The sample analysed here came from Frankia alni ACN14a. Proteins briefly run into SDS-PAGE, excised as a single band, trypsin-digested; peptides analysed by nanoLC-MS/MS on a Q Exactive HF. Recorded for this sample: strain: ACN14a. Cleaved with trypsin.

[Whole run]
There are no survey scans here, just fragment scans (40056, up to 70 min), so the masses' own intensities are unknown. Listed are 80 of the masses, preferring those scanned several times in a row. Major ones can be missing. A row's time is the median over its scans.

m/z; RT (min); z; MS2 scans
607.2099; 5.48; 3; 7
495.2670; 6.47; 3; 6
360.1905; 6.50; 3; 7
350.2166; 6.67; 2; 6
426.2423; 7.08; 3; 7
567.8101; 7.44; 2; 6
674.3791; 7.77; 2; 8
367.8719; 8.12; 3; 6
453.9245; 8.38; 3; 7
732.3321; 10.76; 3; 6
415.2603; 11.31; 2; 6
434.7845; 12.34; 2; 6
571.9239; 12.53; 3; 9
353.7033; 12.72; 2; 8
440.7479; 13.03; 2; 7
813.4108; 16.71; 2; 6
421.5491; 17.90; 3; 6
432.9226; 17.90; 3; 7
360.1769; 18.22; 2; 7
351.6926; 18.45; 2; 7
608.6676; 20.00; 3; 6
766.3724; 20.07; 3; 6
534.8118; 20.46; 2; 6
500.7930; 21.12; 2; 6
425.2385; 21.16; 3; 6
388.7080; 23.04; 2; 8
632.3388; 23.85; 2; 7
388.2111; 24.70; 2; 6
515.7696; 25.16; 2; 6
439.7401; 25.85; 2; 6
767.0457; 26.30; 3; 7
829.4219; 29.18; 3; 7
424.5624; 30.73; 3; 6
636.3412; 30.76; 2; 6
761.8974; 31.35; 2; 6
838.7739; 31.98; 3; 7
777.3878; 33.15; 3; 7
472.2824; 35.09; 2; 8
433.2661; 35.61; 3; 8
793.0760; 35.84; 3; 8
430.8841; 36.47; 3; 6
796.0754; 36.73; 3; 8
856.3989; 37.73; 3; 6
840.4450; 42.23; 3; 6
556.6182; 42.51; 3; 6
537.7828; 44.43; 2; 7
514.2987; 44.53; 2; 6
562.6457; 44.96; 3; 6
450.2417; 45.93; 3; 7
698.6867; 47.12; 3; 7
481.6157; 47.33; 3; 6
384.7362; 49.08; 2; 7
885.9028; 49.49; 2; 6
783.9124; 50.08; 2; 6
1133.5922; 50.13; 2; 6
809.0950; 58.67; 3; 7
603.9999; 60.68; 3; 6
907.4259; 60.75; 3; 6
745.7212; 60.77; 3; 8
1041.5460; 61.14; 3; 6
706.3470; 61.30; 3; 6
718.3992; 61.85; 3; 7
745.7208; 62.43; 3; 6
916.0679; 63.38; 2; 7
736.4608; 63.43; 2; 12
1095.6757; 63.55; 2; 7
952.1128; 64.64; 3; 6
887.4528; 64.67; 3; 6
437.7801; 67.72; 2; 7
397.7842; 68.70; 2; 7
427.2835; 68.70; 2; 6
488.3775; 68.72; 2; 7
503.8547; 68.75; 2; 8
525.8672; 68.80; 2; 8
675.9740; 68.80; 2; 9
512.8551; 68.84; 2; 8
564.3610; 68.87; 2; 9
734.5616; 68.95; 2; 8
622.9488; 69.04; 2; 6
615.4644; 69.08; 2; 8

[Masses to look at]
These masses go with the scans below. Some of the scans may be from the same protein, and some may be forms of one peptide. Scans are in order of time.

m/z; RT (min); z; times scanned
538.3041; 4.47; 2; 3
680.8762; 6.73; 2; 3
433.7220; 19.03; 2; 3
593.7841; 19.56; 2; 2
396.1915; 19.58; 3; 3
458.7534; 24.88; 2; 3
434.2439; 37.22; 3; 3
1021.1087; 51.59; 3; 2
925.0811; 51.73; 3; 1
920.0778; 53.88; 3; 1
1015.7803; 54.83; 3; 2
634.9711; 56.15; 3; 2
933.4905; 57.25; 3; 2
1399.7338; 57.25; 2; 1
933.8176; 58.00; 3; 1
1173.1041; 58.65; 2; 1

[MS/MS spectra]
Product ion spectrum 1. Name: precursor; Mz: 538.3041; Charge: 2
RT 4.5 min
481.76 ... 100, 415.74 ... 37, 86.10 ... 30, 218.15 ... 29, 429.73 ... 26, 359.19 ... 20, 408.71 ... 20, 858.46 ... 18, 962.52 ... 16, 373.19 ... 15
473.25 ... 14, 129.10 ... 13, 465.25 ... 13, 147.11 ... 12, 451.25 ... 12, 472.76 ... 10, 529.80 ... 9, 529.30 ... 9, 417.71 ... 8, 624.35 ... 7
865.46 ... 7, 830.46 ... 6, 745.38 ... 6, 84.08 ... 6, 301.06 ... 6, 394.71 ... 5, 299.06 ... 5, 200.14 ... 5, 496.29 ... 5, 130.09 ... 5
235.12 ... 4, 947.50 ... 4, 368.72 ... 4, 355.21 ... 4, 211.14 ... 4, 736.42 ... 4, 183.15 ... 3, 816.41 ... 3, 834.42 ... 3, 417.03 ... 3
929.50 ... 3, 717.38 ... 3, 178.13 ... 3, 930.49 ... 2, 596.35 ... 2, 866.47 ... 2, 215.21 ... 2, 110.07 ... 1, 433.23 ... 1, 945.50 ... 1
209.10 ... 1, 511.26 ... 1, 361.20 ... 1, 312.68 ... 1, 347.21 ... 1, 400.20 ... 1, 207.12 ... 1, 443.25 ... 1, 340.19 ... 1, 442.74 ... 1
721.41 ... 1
Candidate: IPERQPHAK (prob. 0.99)
Annotated peaks: 84.08 is imm K-17, 86.10 is imm L/I, 110.07 is imm H, 129.10 is y1-18, 130.09 is y1-17, 147.11 is y1, 183.15 is a2, 200.14 is y2-18, 207.12 is int(PH-28), 209.10 is int(HA), 211.14 is b2, 218.15 is y2, 235.12 is int(PH), 312.68 is b5^2+, 340.19 is b3, 355.21 is y3, 361.20 is b6^2+, 368.72 is y6^2+, 429.73 is b7^2+, 433.23 is y7^2+, 465.25 is b8^2+, 472.76 is y8-18^2+, 473.25 is y8-17^2+, 481.76 is y8^2+, 496.29 is b4, 511.26 is int(PERQ), 529.30 is parent-18^2+, 529.80 is parent-17^2+, 596.35 is a5, 624.35 is b5, 721.41 is b6, 736.42 is y6, 745.38 is int(PERQPH), 830.46 is a7, 858.46 is b7, 865.46 is y7, 929.50 is b8, 945.50 is y8-17, 962.52 is y8

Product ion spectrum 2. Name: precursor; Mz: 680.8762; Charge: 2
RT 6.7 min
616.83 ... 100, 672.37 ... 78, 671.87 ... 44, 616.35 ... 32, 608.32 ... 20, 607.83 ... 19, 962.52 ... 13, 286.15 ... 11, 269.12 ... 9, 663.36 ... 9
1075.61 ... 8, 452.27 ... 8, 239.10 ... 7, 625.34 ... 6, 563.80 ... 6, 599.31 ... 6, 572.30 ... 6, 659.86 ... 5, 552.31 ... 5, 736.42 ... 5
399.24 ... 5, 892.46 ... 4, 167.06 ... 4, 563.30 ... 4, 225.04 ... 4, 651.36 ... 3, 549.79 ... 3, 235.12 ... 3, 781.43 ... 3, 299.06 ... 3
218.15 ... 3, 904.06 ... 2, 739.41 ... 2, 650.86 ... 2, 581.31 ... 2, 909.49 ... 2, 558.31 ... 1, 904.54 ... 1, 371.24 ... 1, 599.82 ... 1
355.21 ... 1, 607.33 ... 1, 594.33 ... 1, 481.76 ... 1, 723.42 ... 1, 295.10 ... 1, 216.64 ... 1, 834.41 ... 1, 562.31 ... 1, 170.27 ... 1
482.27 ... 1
Against scan 1, the neutral mass is about 285.14 Da heavier. The peaks in common include scan 1's y2, y3, y6, y8 and y8^2+. Moved by the same mass, divided by the ion's charge: scan 1's b3 to 625.34 (b5 here), b4 to 781.43 (b6 here), b5 to 909.49 (b7 here), b7^2+ to 572.30 (b9^2+ here), b8^2+ to 607.83 (b10^2+ here).
Candidate: ERIPERQPHAK (prob. 0.99)
Annotated peaks: 218.15 is y2, 235.12 is int(PH), 269.12 is b2-17, 286.15 is b2, 355.21 is y3, 371.24 is a3, 399.24 is b3, 452.27 is y4, 481.76 is y8^2+, 563.30 is y5-17, 563.80 is b9-17^2+, 572.30 is b9^2+, 599.31 is b10-17^2+, 607.33 is b5-18, 607.83 is b10^2+, 616.35 is y10^2+, 625.34 is b5, 671.87 is parent-18^2+, 672.37 is parent-17^2+, 736.42 is y6, 781.43 is b6, 892.46 is b7-17, 909.49 is b7, 962.52 is y8, 1075.61 is y9

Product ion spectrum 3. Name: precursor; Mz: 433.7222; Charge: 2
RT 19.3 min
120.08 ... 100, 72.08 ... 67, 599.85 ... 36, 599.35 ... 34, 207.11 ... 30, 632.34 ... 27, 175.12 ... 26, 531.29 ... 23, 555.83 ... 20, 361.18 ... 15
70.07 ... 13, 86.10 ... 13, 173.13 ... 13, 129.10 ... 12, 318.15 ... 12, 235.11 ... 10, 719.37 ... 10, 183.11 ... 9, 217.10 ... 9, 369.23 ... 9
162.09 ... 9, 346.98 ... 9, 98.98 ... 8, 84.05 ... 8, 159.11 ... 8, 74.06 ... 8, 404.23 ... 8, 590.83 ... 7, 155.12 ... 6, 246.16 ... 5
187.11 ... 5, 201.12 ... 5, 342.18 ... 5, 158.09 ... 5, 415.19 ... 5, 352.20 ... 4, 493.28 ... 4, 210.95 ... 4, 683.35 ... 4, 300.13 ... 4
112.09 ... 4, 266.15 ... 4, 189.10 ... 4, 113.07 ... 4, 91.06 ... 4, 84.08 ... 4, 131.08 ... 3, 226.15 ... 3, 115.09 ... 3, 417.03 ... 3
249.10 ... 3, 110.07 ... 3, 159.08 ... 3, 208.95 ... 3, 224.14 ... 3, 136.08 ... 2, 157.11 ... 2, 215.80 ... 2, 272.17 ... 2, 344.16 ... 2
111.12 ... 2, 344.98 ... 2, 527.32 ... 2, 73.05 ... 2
Candidate: FSTVAGER (prob. 0.99)
Annotated peaks: 72.08 is imm V, 74.06 is imm T, 84.05 is imm E-18, 112.09 is imm R-17, 120.08 is imm F, 157.11 is y1-18, 158.09 is y1-17, 173.13 is int(TV-28), 175.12 is y1, 183.11 is int(TV-18), 201.12 is int(TV), 207.11 is a2, 217.10 is b2-18, 235.11 is b2, 266.15 is y5^2+, 318.15 is b3-18, 344.16 is y3-17, 361.18 is y3, 415.19 is y4-17, 531.29 is y5, 632.34 is y6, 719.37 is y7

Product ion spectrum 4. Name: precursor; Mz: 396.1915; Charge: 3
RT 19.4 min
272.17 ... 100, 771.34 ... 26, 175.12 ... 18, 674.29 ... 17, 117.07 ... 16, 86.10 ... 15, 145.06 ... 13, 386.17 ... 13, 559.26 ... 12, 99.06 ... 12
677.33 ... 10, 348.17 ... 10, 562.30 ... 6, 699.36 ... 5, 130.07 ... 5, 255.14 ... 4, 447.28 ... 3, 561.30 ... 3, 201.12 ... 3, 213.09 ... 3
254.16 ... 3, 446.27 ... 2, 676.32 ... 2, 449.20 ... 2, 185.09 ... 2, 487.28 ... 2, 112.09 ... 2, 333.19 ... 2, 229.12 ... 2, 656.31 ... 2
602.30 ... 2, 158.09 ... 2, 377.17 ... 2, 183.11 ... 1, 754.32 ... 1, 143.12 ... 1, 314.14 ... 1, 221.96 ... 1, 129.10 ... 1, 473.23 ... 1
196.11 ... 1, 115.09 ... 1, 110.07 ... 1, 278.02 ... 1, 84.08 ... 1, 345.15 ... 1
Candidate: GSPDTWRDPR (prob. 0.90)
Annotated peaks: 112.09 is imm R-17, 117.07 is a2, 145.06 is b2, 158.09 is y1-17, 175.12 is y1, 185.09 is int(SP), 213.09 is int(PD), 254.16 is y2-18, 255.14 is y2-17, 272.17 is y2, 314.14 is int(PDT), 348.17 is y8^3+, 449.20 is b8-18^2+, 473.23 is y7^2+, 559.26 is int(DTWR), 771.34 is int(PDTWRD)
Probable second peptide in the scan: IDDLASR, 2+, precursor 395.21. Ions: 229.12 is b2, 333.19 is y3, 446.27 is y4, 561.30 is y5, 676.32 is y6

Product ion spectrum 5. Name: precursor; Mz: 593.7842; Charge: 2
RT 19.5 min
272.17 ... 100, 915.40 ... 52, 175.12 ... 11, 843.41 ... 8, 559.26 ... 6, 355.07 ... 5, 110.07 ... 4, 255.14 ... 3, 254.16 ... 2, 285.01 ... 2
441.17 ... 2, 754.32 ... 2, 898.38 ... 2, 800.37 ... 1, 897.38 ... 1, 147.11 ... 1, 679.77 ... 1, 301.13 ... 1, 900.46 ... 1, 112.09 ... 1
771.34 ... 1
Candidate: GSPDTWRDPR (prob. 0.90)
Annotated peaks: 112.09 is imm R-17, 175.12 is y1, 254.16 is y2-18, 255.14 is y2-17, 272.17 is y2, 559.26 is int(DTWR), 771.34 is int(PDTWRD), 800.37 is b7, 897.38 is b8-18, 898.38 is b8-17, 915.40 is b8

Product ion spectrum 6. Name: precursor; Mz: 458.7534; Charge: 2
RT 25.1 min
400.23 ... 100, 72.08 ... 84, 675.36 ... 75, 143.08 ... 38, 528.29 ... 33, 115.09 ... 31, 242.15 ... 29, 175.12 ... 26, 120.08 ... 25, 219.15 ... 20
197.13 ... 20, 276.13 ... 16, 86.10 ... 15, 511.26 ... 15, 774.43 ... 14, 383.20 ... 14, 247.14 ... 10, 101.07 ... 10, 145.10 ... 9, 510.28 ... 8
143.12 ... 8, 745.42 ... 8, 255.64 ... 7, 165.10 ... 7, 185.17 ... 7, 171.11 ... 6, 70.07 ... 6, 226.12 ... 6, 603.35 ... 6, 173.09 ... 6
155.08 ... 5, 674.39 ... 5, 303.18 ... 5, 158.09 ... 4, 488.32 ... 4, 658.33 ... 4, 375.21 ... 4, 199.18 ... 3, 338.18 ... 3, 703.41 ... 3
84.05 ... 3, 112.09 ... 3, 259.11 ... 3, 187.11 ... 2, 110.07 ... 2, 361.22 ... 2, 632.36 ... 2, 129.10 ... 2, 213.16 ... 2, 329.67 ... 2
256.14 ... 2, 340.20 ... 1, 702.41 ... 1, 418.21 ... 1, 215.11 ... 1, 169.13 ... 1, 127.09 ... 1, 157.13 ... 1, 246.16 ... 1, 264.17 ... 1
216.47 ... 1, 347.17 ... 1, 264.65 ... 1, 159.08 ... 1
Candidate: AAVFQPGAR (prob. 0.99)
Annotated peaks: 70.07 is imm P, 72.08 is imm V, 84.05 is imm Q-17, 101.07 is imm Q, 112.09 is imm R-17, 115.09 is a2, 120.08 is imm F, 127.09 is int(PG-28), 143.08 is b2, 143.12 is int(AV-28), 155.08 is int(PG), 158.09 is y1-17, 171.11 is int(AV), 175.12 is y1, 219.15 is int(VF-28), 226.12 is int(QP), 242.15 is b3, 246.16 is y2, 247.14 is int(VF), 264.65 is y5^2+, 276.13 is int(FQ), 303.18 is y3, 329.67 is y6-17^2+, 338.18 is y6^2+, 383.20 is y4-17, 400.23 is y4, 511.26 is y5-17, 528.29 is y5, 658.33 is y6-17, 675.36 is y6, 774.43 is y7
Probable second peptide in the scan: ATAADTVLR, 2+, precursor 459.26. Ions: 173.09 is b2, 488.32 is y4, 603.35 is y5, 674.39 is y6, 745.42 is y7

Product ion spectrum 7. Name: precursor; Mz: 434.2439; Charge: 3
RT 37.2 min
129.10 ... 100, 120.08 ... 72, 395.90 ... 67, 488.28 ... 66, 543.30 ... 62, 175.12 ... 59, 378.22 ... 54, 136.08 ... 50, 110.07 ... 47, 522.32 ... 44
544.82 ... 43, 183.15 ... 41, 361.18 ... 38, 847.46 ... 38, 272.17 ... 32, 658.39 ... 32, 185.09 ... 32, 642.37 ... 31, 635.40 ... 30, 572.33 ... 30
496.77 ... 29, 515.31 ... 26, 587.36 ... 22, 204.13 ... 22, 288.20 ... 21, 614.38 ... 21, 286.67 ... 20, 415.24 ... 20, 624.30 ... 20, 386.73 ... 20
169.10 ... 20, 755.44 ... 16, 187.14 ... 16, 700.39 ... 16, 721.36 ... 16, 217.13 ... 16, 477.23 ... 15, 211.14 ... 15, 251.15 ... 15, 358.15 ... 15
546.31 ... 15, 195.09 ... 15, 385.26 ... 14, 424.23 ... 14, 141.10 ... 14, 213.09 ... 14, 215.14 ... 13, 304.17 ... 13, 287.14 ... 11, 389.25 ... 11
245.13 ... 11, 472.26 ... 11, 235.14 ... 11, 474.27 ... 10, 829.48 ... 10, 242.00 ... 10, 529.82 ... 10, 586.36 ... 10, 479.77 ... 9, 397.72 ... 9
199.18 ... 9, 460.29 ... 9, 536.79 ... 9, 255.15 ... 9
Candidate: DPLKFQHFIR (prob. 0.99)
Annotated peaks: 110.07 is imm H, 120.08 is imm F, 175.12 is y1, 185.09 is a2, 213.09 is b2, 286.67 is y4^2+, 288.20 is y2, 389.25 is int(LKF), 395.90 is y9^3+, 424.23 is y6^2+, 479.77 is y7-17^2+, 488.28 is y7^2+, 544.82 is y8^2+, 572.33 is y4, 700.39 is y5, 847.46 is y6

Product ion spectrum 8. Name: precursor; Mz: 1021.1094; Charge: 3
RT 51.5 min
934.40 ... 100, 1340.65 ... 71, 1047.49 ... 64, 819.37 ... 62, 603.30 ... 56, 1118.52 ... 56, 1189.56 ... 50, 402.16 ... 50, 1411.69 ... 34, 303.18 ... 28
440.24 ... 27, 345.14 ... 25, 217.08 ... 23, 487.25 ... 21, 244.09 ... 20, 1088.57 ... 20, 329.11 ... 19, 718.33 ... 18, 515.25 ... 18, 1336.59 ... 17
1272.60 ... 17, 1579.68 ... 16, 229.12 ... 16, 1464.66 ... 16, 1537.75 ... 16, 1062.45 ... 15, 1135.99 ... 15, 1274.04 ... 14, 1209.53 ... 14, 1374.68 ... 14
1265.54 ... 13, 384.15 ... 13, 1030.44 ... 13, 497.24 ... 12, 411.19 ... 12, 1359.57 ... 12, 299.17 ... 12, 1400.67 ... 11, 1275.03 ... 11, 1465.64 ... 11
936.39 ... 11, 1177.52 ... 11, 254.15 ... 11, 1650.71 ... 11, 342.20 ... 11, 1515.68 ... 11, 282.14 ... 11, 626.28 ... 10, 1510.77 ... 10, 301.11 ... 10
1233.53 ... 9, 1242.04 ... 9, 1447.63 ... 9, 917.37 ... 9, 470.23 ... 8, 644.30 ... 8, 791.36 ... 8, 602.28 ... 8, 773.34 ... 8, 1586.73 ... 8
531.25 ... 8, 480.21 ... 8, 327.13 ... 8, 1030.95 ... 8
Candidate: TDQGIEFFTQDEADQM[+15.9949]AAIDTDYHQR (prob. 0.99)
Annotated peaks: 217.08 is b2, 229.12 is int(ID), 244.09 is int(DQ), 299.17 is int(QGI), 301.11 is int(DQG), 303.18 is y2, 327.13 is b3-18, 345.14 is b3, 384.15 is b4-18, 402.16 is b4, 440.24 is y3, 487.25 is a5, 497.24 is b5-18, 515.25 is b5, 603.30 is y4, 626.28 is b6-18, 718.33 is y5, 773.34 is b7-18, 791.36 is b7, 819.37 is y6, 917.37 is y7-17, 934.40 is y7, 1047.49 is y8, 1062.45 is y18^2+, 1118.52 is y9, 1135.99 is y19^2+, 1177.52 is y20-64^2+, 1189.56 is y10, 1209.53 is y20^2+, 1242.04 is y21-64^2+, 1265.54 is b11-17, 1272.60 is y11-64, 1274.04 is y21^2+, 1336.59 is y11, 1400.67 is y12-64, 1447.63 is y12-17, 1464.66 is y12, 1515.68 is y13-64, 1579.68 is y13, 1650.71 is y14

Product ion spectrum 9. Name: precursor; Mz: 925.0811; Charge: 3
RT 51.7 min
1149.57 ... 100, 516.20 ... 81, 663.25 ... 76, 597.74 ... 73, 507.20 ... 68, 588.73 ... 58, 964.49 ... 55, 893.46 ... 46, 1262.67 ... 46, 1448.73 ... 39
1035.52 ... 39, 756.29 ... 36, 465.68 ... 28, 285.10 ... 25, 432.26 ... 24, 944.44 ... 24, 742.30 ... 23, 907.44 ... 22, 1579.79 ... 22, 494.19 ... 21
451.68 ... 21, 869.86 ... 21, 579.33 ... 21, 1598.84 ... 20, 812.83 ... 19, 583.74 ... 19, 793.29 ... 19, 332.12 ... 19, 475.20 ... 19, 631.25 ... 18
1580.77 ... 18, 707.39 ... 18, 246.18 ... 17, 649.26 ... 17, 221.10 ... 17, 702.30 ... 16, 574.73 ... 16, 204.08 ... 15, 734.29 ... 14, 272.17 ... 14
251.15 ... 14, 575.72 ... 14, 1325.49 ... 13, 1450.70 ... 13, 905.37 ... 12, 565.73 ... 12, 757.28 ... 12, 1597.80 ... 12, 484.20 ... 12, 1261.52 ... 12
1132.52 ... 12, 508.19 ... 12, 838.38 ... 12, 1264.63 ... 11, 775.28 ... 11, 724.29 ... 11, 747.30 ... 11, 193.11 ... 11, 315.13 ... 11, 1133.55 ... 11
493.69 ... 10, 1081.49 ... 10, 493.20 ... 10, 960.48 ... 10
Candidate: HM[+15.9949]NGYSSHTYMWINAAGEQFWVK (prob. 0.99)
Annotated peaks: 221.10 is b2-64, 246.18 is y2, 285.10 is b2, 315.13 is int(GEQ), 432.26 is y3, 465.68 is b8^2+, 507.20 is b9-18^2+, 516.20 is b9^2+, 579.33 is y4, 588.73 is b10-18^2+, 597.74 is b10^2+, 663.25 is b11^2+, 707.39 is y5, 747.30 is b12-18^2+, 756.29 is b12^2+, 775.28 is b7-18, 793.29 is b7, 812.83 is b13^2+, 869.86 is b14^2+, 893.46 is y7, 905.37 is b15^2+, 964.49 is y8, 1035.52 is y9, 1149.57 is y10, 1262.67 is y11, 1325.49 is b11, 1448.73 is y12, 1579.79 is y13

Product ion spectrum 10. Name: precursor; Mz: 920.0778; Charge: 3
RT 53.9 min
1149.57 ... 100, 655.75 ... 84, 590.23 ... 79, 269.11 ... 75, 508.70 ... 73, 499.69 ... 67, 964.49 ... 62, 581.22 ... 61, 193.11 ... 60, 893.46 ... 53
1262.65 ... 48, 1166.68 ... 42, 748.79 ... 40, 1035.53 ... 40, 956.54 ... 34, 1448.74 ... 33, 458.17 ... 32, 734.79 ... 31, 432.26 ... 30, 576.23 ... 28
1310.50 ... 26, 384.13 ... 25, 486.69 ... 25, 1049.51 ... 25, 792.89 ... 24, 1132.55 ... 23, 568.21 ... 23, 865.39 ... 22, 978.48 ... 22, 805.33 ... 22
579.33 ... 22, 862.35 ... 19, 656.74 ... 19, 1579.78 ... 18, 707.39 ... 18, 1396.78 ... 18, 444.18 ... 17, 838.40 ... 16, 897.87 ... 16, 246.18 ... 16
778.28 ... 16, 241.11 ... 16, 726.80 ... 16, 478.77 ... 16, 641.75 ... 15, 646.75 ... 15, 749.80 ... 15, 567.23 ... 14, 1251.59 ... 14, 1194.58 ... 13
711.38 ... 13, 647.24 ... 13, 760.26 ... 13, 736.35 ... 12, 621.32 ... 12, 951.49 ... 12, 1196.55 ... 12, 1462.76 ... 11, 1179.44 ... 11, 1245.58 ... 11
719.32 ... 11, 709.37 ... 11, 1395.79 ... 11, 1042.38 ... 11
Compared with scan 9, this peptide measures about 15.01 Da lighter. The peaks in common include that scan's y5, y7, y8, y9, y10, y11, y12 and y13. Moved by the same mass, divided by the ion's charge: scan 9's b7 to 778.28, b8^2+ to 458.17, b9^2+ to 508.70, b10^2+ to 590.23, b11 to 1310.50.
Candidate: HMN[+0.9840]GYSSHTYMWINAAGEQFWVK (prob. 0.98)
Annotated peaks: 241.11 is a2, 246.18 is y2, 269.11 is b2, 384.13 is b3, 432.26 is y3, 458.17 is b8^2+, 499.69 is b9-18^2+, 508.70 is b9^2+, 579.33 is y4, 581.22 is b10-18^2+, 590.23 is b10^2+, 646.75 is b11-18^2+, 647.24 is b11-17^2+, 655.75 is b11^2+, 707.39 is y5, 748.79 is b12^2+, 778.28 is b7, 805.33 is b13^2+, 862.35 is b14^2+, 893.46 is y7, 897.87 is b15^2+, 964.49 is y8, 1035.53 is y9, 1132.55 is y10-17, 1149.57 is y10, 1262.65 is y11, 1310.50 is b11, 1448.74 is y12, 1579.78 is y13

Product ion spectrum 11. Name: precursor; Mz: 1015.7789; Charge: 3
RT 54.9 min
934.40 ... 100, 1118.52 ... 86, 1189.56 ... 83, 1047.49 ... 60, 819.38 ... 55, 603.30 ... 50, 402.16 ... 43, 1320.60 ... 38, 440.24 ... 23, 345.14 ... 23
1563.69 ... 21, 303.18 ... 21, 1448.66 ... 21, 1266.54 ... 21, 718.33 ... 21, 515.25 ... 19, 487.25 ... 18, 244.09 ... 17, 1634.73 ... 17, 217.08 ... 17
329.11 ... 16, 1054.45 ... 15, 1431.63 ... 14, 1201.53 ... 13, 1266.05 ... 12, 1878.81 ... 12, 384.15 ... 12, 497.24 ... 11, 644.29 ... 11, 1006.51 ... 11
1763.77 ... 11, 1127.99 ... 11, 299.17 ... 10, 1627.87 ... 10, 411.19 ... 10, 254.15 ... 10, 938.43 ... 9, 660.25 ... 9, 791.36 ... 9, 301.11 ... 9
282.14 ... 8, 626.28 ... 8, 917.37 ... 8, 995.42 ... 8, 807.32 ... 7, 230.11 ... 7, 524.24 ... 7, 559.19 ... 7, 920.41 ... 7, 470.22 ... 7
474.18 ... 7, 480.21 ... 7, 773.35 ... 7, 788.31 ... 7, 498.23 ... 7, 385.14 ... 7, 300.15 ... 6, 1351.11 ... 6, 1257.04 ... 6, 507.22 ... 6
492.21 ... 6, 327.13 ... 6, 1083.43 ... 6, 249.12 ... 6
Compared with scan 8, this peptide measures about 15.99 Da lighter. Shared peaks include scan 8's y3, y4, y5, y6, y7, y8, y9 and y10. Shifted by that mass, divided by the ion's charge: scan 8's y11 to 1320.60, y12 to 1448.66, y13 to 1563.69, y14 to 1634.73, y18^2+ to 1054.45.
Candidate: TDQGIEFFTQDEADQMAAIDTDYHQR (prob. 0.99)
Annotated peaks: 217.08 is b2, 230.11 is int(TQ), 244.09 is int(DQ), 249.12 is int(FT), 282.14 is int(GIE-18), 299.17 is int(QGI), 300.15 is int(GIE), 301.11 is int(DQG), 303.18 is y2, 327.13 is b3-18, 345.14 is b3, 384.15 is b4-18, 402.16 is b4, 440.24 is y3, 474.18 is int(TQDE), 487.25 is a5, 492.21 is int(FTQD), 497.24 is b5-18, 515.25 is b5, 524.24 is y8^2+, 603.30 is y4, 626.28 is b6-18, 644.29 is b6, 718.33 is y5, 773.35 is b7-18, 791.36 is b7, 819.38 is y6, 917.37 is y7-17, 920.41 is b8-18, 934.40 is y7, 938.43 is b8, 995.42 is y17-17^2+, 1047.49 is y8, 1054.45 is y18^2+, 1118.52 is y9, 1127.99 is y19^2+, 1189.56 is y10, 1201.53 is y20^2+, 1257.04 is y21-18^2+, 1266.05 is y21^2+, 1266.54 is y21^2+ isotope, 1320.60 is y11, 1351.11 is y23^2+, 1431.63 is y12-17, 1448.66 is y12, 1563.69 is y13, 1634.73 is y14, 1763.77 is y15, 1878.81 is y16

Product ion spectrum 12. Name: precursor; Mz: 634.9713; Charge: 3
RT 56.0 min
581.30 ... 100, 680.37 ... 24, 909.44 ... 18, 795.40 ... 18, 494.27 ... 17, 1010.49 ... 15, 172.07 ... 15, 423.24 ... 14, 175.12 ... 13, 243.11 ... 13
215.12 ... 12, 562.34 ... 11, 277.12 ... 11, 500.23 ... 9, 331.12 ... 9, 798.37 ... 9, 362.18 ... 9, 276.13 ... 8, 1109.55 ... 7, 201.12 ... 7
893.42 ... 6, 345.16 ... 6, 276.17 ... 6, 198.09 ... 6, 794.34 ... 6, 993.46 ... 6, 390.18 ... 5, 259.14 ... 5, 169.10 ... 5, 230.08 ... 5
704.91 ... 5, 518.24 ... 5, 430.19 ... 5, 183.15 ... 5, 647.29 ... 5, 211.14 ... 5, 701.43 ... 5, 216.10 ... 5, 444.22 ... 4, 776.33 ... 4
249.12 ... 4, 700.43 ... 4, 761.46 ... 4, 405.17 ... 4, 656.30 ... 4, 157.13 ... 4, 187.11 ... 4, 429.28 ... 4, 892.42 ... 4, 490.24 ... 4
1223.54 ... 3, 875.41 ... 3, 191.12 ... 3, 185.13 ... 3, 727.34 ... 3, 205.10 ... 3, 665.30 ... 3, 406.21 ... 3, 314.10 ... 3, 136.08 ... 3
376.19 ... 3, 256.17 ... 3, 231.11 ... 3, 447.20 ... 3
Candidate: GGGAFGAFEVTNDVSAFTR (prob. 0.99)
Annotated peaks: 169.10 is int(VS-18), 172.07 is b3, 175.12 is y1, 187.11 is int(VS), 198.09 is int(TN-18), 201.12 is int(VT), 205.10 is int(FG), 215.12 is a4, 216.10 is int(TN), 230.08 is int(ND), 231.11 is int(FT-18), 243.11 is b4, 249.12 is int(FT), 259.14 is y2-17, 276.13 is int(GAF), 276.17 is y2, 277.12 is int(FE), 331.12 is int(TND), 362.18 is a5, 376.19 is int(FEV), 390.18 is b5, 405.17 is int(GAFE), 423.24 is y3, 430.19 is int(VTND), 447.20 is b6, 494.27 is y4, 500.23 is b7-18, 518.24 is b7, 581.30 is y5, 647.29 is b8-18, 665.30 is b8, 680.37 is y6, 794.34 is b9, 795.40 is y7, 875.41 is b10-18, 892.42 is y8-17, 893.42 is b10, 909.44 is y8, 993.46 is y9-17, 1010.49 is y9, 1109.55 is y10, 1223.54 is b13

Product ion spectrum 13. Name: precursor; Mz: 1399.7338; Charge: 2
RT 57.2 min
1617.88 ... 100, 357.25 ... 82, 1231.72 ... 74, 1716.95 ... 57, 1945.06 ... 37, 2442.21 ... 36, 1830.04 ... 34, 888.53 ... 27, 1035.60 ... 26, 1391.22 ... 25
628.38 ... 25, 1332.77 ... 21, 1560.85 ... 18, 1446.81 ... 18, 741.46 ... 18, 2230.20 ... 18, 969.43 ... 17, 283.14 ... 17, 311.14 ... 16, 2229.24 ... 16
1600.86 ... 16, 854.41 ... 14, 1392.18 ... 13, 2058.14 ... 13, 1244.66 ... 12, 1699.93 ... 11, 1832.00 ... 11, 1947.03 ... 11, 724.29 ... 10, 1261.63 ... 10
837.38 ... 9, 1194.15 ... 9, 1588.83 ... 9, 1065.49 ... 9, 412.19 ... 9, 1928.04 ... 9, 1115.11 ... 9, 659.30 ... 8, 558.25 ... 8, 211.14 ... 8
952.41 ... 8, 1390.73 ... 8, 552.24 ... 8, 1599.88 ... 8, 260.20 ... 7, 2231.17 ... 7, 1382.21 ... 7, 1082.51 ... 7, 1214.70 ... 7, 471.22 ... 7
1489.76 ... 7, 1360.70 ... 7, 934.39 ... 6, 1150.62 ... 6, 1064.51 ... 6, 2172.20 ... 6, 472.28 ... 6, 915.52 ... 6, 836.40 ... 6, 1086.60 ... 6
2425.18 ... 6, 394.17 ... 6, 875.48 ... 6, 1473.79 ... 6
Candidate: FYTSAGNLDIVGNNTPVFFIRDPLK (prob. 0.99)
Annotated peaks: 211.14 is int(PL), 260.20 is y2, 283.14 is a2, 311.14 is b2, 357.25 is y3, 394.17 is b3-18, 412.19 is b3, 472.28 is y4, 552.24 is b5-18, 628.38 is y5, 724.29 is b7-17, 741.46 is y6, 836.40 is b8-18, 837.38 is b8-17, 854.41 is b8, 888.53 is y7, 915.52 is y16^2+, 952.41 is b9-17, 969.43 is b9, 1035.60 is y8, 1064.51 is b10-18, 1065.49 is b10-17, 1082.51 is b10, 1086.60 is y19^2+, 1115.11 is y20^2+, 1150.62 is y21^2+, 1194.15 is y22^2+, 1214.70 is y10-17, 1231.72 is y10, 1244.66 is y23^2+, 1261.63 is b23-17^2+, 1332.77 is y11, 1390.73 is parent-18^2+, 1391.22 is parent-17^2+, 1446.81 is y12, 1560.85 is y13, 1599.88 is y14-18, 1600.86 is y14-17, 1617.88 is y14, 1699.93 is y15-17, 1716.95 is y15, 1830.04 is y16, 1928.04 is y17-17, 1945.06 is y17, 2058.14 is y18, 2172.20 is y19, 2425.18 is b22-17, 2442.21 is b22

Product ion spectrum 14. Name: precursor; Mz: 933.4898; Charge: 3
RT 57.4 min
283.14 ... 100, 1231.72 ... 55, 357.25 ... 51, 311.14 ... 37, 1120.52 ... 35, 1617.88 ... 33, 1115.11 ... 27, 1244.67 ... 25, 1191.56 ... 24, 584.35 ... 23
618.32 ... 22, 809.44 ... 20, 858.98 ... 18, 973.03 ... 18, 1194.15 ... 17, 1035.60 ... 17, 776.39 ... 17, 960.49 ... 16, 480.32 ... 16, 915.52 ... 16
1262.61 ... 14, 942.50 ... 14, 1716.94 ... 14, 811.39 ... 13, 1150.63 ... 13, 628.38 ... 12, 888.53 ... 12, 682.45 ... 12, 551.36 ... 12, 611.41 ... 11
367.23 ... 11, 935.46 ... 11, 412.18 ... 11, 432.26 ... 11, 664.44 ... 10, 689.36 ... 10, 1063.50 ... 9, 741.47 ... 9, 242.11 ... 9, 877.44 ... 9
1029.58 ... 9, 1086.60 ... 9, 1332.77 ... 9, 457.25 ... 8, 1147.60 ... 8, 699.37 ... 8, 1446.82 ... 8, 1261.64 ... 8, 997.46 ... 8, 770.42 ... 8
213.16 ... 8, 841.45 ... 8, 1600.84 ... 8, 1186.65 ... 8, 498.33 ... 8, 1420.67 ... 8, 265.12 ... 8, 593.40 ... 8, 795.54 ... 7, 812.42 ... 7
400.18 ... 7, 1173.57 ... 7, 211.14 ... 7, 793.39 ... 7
Same neutral mass as scan 13, in a different charge state and at about the same time. The peaks in common include that scan's y14, y15, y16^2+, y19^2+, y20^2+, y21^2+, y22^2+ and y23^2+.
Candidate: FYTSAGNLDIVGNNTPVFFIRDPLK (prob. 0.99)
Annotated peaks: 211.14 is int(PL), 213.16 is int(IV), 265.12 is int(YT), 283.14 is a2, 311.14 is b2, 357.25 is y3, 400.18 is int(GNLD), 412.18 is b3, 628.38 is y5, 741.47 is y6, 809.44 is y14^2+, 858.98 is y15^2+, 888.53 is y7, 915.52 is y16^2+, 973.03 is y17^2+, 1029.58 is y18^2+, 1035.60 is y8, 1086.60 is y19^2+, 1115.11 is y20^2+, 1150.63 is y21^2+, 1194.15 is y22^2+, 1231.72 is y10, 1244.67 is y23^2+, 1261.64 is b23-17^2+, 1332.77 is y11, 1446.82 is y12, 1600.84 is y14-17, 1617.88 is y14, 1716.94 is y15

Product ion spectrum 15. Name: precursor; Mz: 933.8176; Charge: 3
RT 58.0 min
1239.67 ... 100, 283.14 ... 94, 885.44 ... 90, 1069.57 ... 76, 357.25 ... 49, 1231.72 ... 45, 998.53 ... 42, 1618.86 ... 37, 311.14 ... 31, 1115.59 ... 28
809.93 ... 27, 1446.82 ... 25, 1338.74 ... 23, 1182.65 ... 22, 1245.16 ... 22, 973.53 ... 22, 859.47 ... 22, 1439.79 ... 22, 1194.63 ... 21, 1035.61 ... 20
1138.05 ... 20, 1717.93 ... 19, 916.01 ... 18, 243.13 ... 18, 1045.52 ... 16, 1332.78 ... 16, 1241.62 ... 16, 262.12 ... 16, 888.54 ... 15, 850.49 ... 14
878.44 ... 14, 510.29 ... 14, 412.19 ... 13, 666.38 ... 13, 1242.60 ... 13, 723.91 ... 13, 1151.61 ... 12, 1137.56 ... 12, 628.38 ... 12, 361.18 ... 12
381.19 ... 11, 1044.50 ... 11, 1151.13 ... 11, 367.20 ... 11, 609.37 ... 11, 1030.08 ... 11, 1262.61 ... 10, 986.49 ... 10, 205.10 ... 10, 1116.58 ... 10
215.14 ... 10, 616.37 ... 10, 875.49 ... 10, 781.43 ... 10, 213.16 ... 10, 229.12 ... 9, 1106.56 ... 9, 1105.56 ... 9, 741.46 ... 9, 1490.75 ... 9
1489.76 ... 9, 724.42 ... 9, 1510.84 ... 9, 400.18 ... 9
Against scan 13, this peptide measures about 0.98 Da heavier. The peaks in common include scan 13's y3, y5, y6, y7, y8, y10, y11 and y12. Moved by the same mass, divided by the ion's charge: that scan's y14 to 1618.86, y15 to 1717.93, y16^2+ to 916.01, y20^2+ to 1115.59, y21^2+ to 1151.13.
Candidate: FYTSAGNLDIVGN[+0.9840]NTPVFFIRDPLK (prob. 0.98)
Annotated peaks: 213.16 is int(IV), 229.12 is int(LD), 283.14 is a2, 311.14 is b2, 357.25 is y3, 400.18 is int(GNLD), 412.19 is b3, 616.37 is y10^2+, 628.38 is y5, 723.91 is y12^2+, 741.46 is y6, 781.43 is y13^2+, 809.93 is y14^2+, 859.47 is y15^2+, 888.54 is y7, 916.01 is y16^2+, 973.53 is y17^2+, 1030.08 is y18^2+, 1035.61 is y8, 1115.59 is y20^2+, 1151.13 is y21^2+, 1194.63 is y22^2+, 1231.72 is y10, 1245.16 is y23^2+, 1332.78 is y11, 1446.82 is y12, 1618.86 is y14, 1717.93 is y15

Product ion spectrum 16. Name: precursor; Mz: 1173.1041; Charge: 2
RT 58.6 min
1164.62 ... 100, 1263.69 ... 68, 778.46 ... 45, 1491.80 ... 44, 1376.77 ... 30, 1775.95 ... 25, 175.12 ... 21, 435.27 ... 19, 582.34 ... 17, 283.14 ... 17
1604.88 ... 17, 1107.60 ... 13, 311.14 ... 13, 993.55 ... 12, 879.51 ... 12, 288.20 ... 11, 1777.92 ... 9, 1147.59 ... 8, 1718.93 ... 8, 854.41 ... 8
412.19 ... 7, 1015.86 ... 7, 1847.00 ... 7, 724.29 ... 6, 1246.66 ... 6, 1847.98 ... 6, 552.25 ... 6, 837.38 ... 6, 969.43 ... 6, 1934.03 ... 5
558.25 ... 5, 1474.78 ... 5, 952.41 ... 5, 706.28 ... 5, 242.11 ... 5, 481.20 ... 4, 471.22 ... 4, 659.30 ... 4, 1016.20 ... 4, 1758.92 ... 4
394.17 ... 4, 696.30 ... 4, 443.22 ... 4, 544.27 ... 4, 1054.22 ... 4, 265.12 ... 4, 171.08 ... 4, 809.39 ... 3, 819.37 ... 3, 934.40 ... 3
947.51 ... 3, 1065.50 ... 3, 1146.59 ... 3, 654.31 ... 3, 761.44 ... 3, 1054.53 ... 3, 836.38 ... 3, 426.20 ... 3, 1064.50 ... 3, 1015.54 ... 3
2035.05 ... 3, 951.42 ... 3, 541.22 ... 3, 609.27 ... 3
Compared with scan 14, this peptide measures about 453.25 Da lighter. The peaks in common include that scan's b2 and b3. Moved by the same mass: scan 14's y7 to 435.27 (y3 here), y8 to 582.34 (y4 here), y10 to 778.46 (y6 here), y11 to 879.51 (y7 here), y12 to 993.55 (y8 here).
Candidate: FYTSAGNLDIVGNNTPVFFIR (prob. 0.99)
Annotated peaks: 175.12 is y1, 265.12 is int(YT), 283.14 is a2, 288.20 is y2, 311.14 is b2, 394.17 is b3-18, 412.19 is b3, 435.27 is y3, 481.20 is b4-18, 552.25 is b5-18, 582.34 is y4, 609.27 is b6-18, 724.29 is b7-17, 761.44 is y6-17, 778.46 is y6, 836.38 is b8-18, 837.38 is b8-17, 854.41 is b8, 879.51 is y7, 951.42 is b9-18, 952.41 is b9-17, 969.43 is b9, 993.55 is y8, 1064.50 is b10-18, 1065.50 is b10-17, 1107.60 is y9, 1146.59 is y10-18, 1147.59 is y10-17, 1164.62 is y10, 1246.66 is y11-17, 1263.69 is y11, 1376.77 is y12, 1474.78 is y13-17, 1491.80 is y13, 1604.88 is y14, 1718.93 is y15, 1758.92 is y16-17, 1775.95 is y16, 1847.00 is y17, 1934.03 is y18, 2035.05 is y19

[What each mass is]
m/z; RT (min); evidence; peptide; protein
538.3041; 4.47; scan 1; IPERQPHAK; katA
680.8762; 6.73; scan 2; ERIPERQPHAK; katA
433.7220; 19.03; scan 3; FSTVAGER; katA
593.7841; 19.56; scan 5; GSPDTWRDPR; katA
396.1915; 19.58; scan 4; GSPDTWRDPR; katA
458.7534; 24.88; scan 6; AAVFQPGAR; katA
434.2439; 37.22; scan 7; DPLKFQHFIR; katA
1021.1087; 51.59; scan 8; TDQGIEFFTQDEADQM[+15.9949]AAIDTDYHQR; katA
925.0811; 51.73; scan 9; HM[+15.9949]NGYSSHTYMWINAAGEQFWVK; katA
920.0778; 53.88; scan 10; HMN[+0.9840]GYSSHTYMWINAAGEQFWVK; katA
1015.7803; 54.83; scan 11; TDQGIEFFTQDEADQMAAIDTDYHQR; katA
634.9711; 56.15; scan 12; GGGAFGAFEVTNDVSAFTR; katA
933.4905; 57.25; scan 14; FYTSAGNLDIVGNNTPVFFIRDPLK; katA
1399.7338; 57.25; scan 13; FYTSAGNLDIVGNNTPVFFIRDPLK; katA
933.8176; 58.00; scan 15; FYTSAGNLDIVGN[+0.9840]NTPVFFIRDPLK; katA
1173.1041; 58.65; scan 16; FYTSAGNLDIVGNNTPVFFIR; katA

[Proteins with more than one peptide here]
- Scans 1, 2, 3, 4, 5, 6, 7, 8, 9, 10, 11, 12, 13, 14, 15 and 16: 11 peptides of Catalase (katA, Q0RKZ4). These scans cover residues 55-93, 100-117, 123-153, 198-220 and 225-250 of its 513 residues.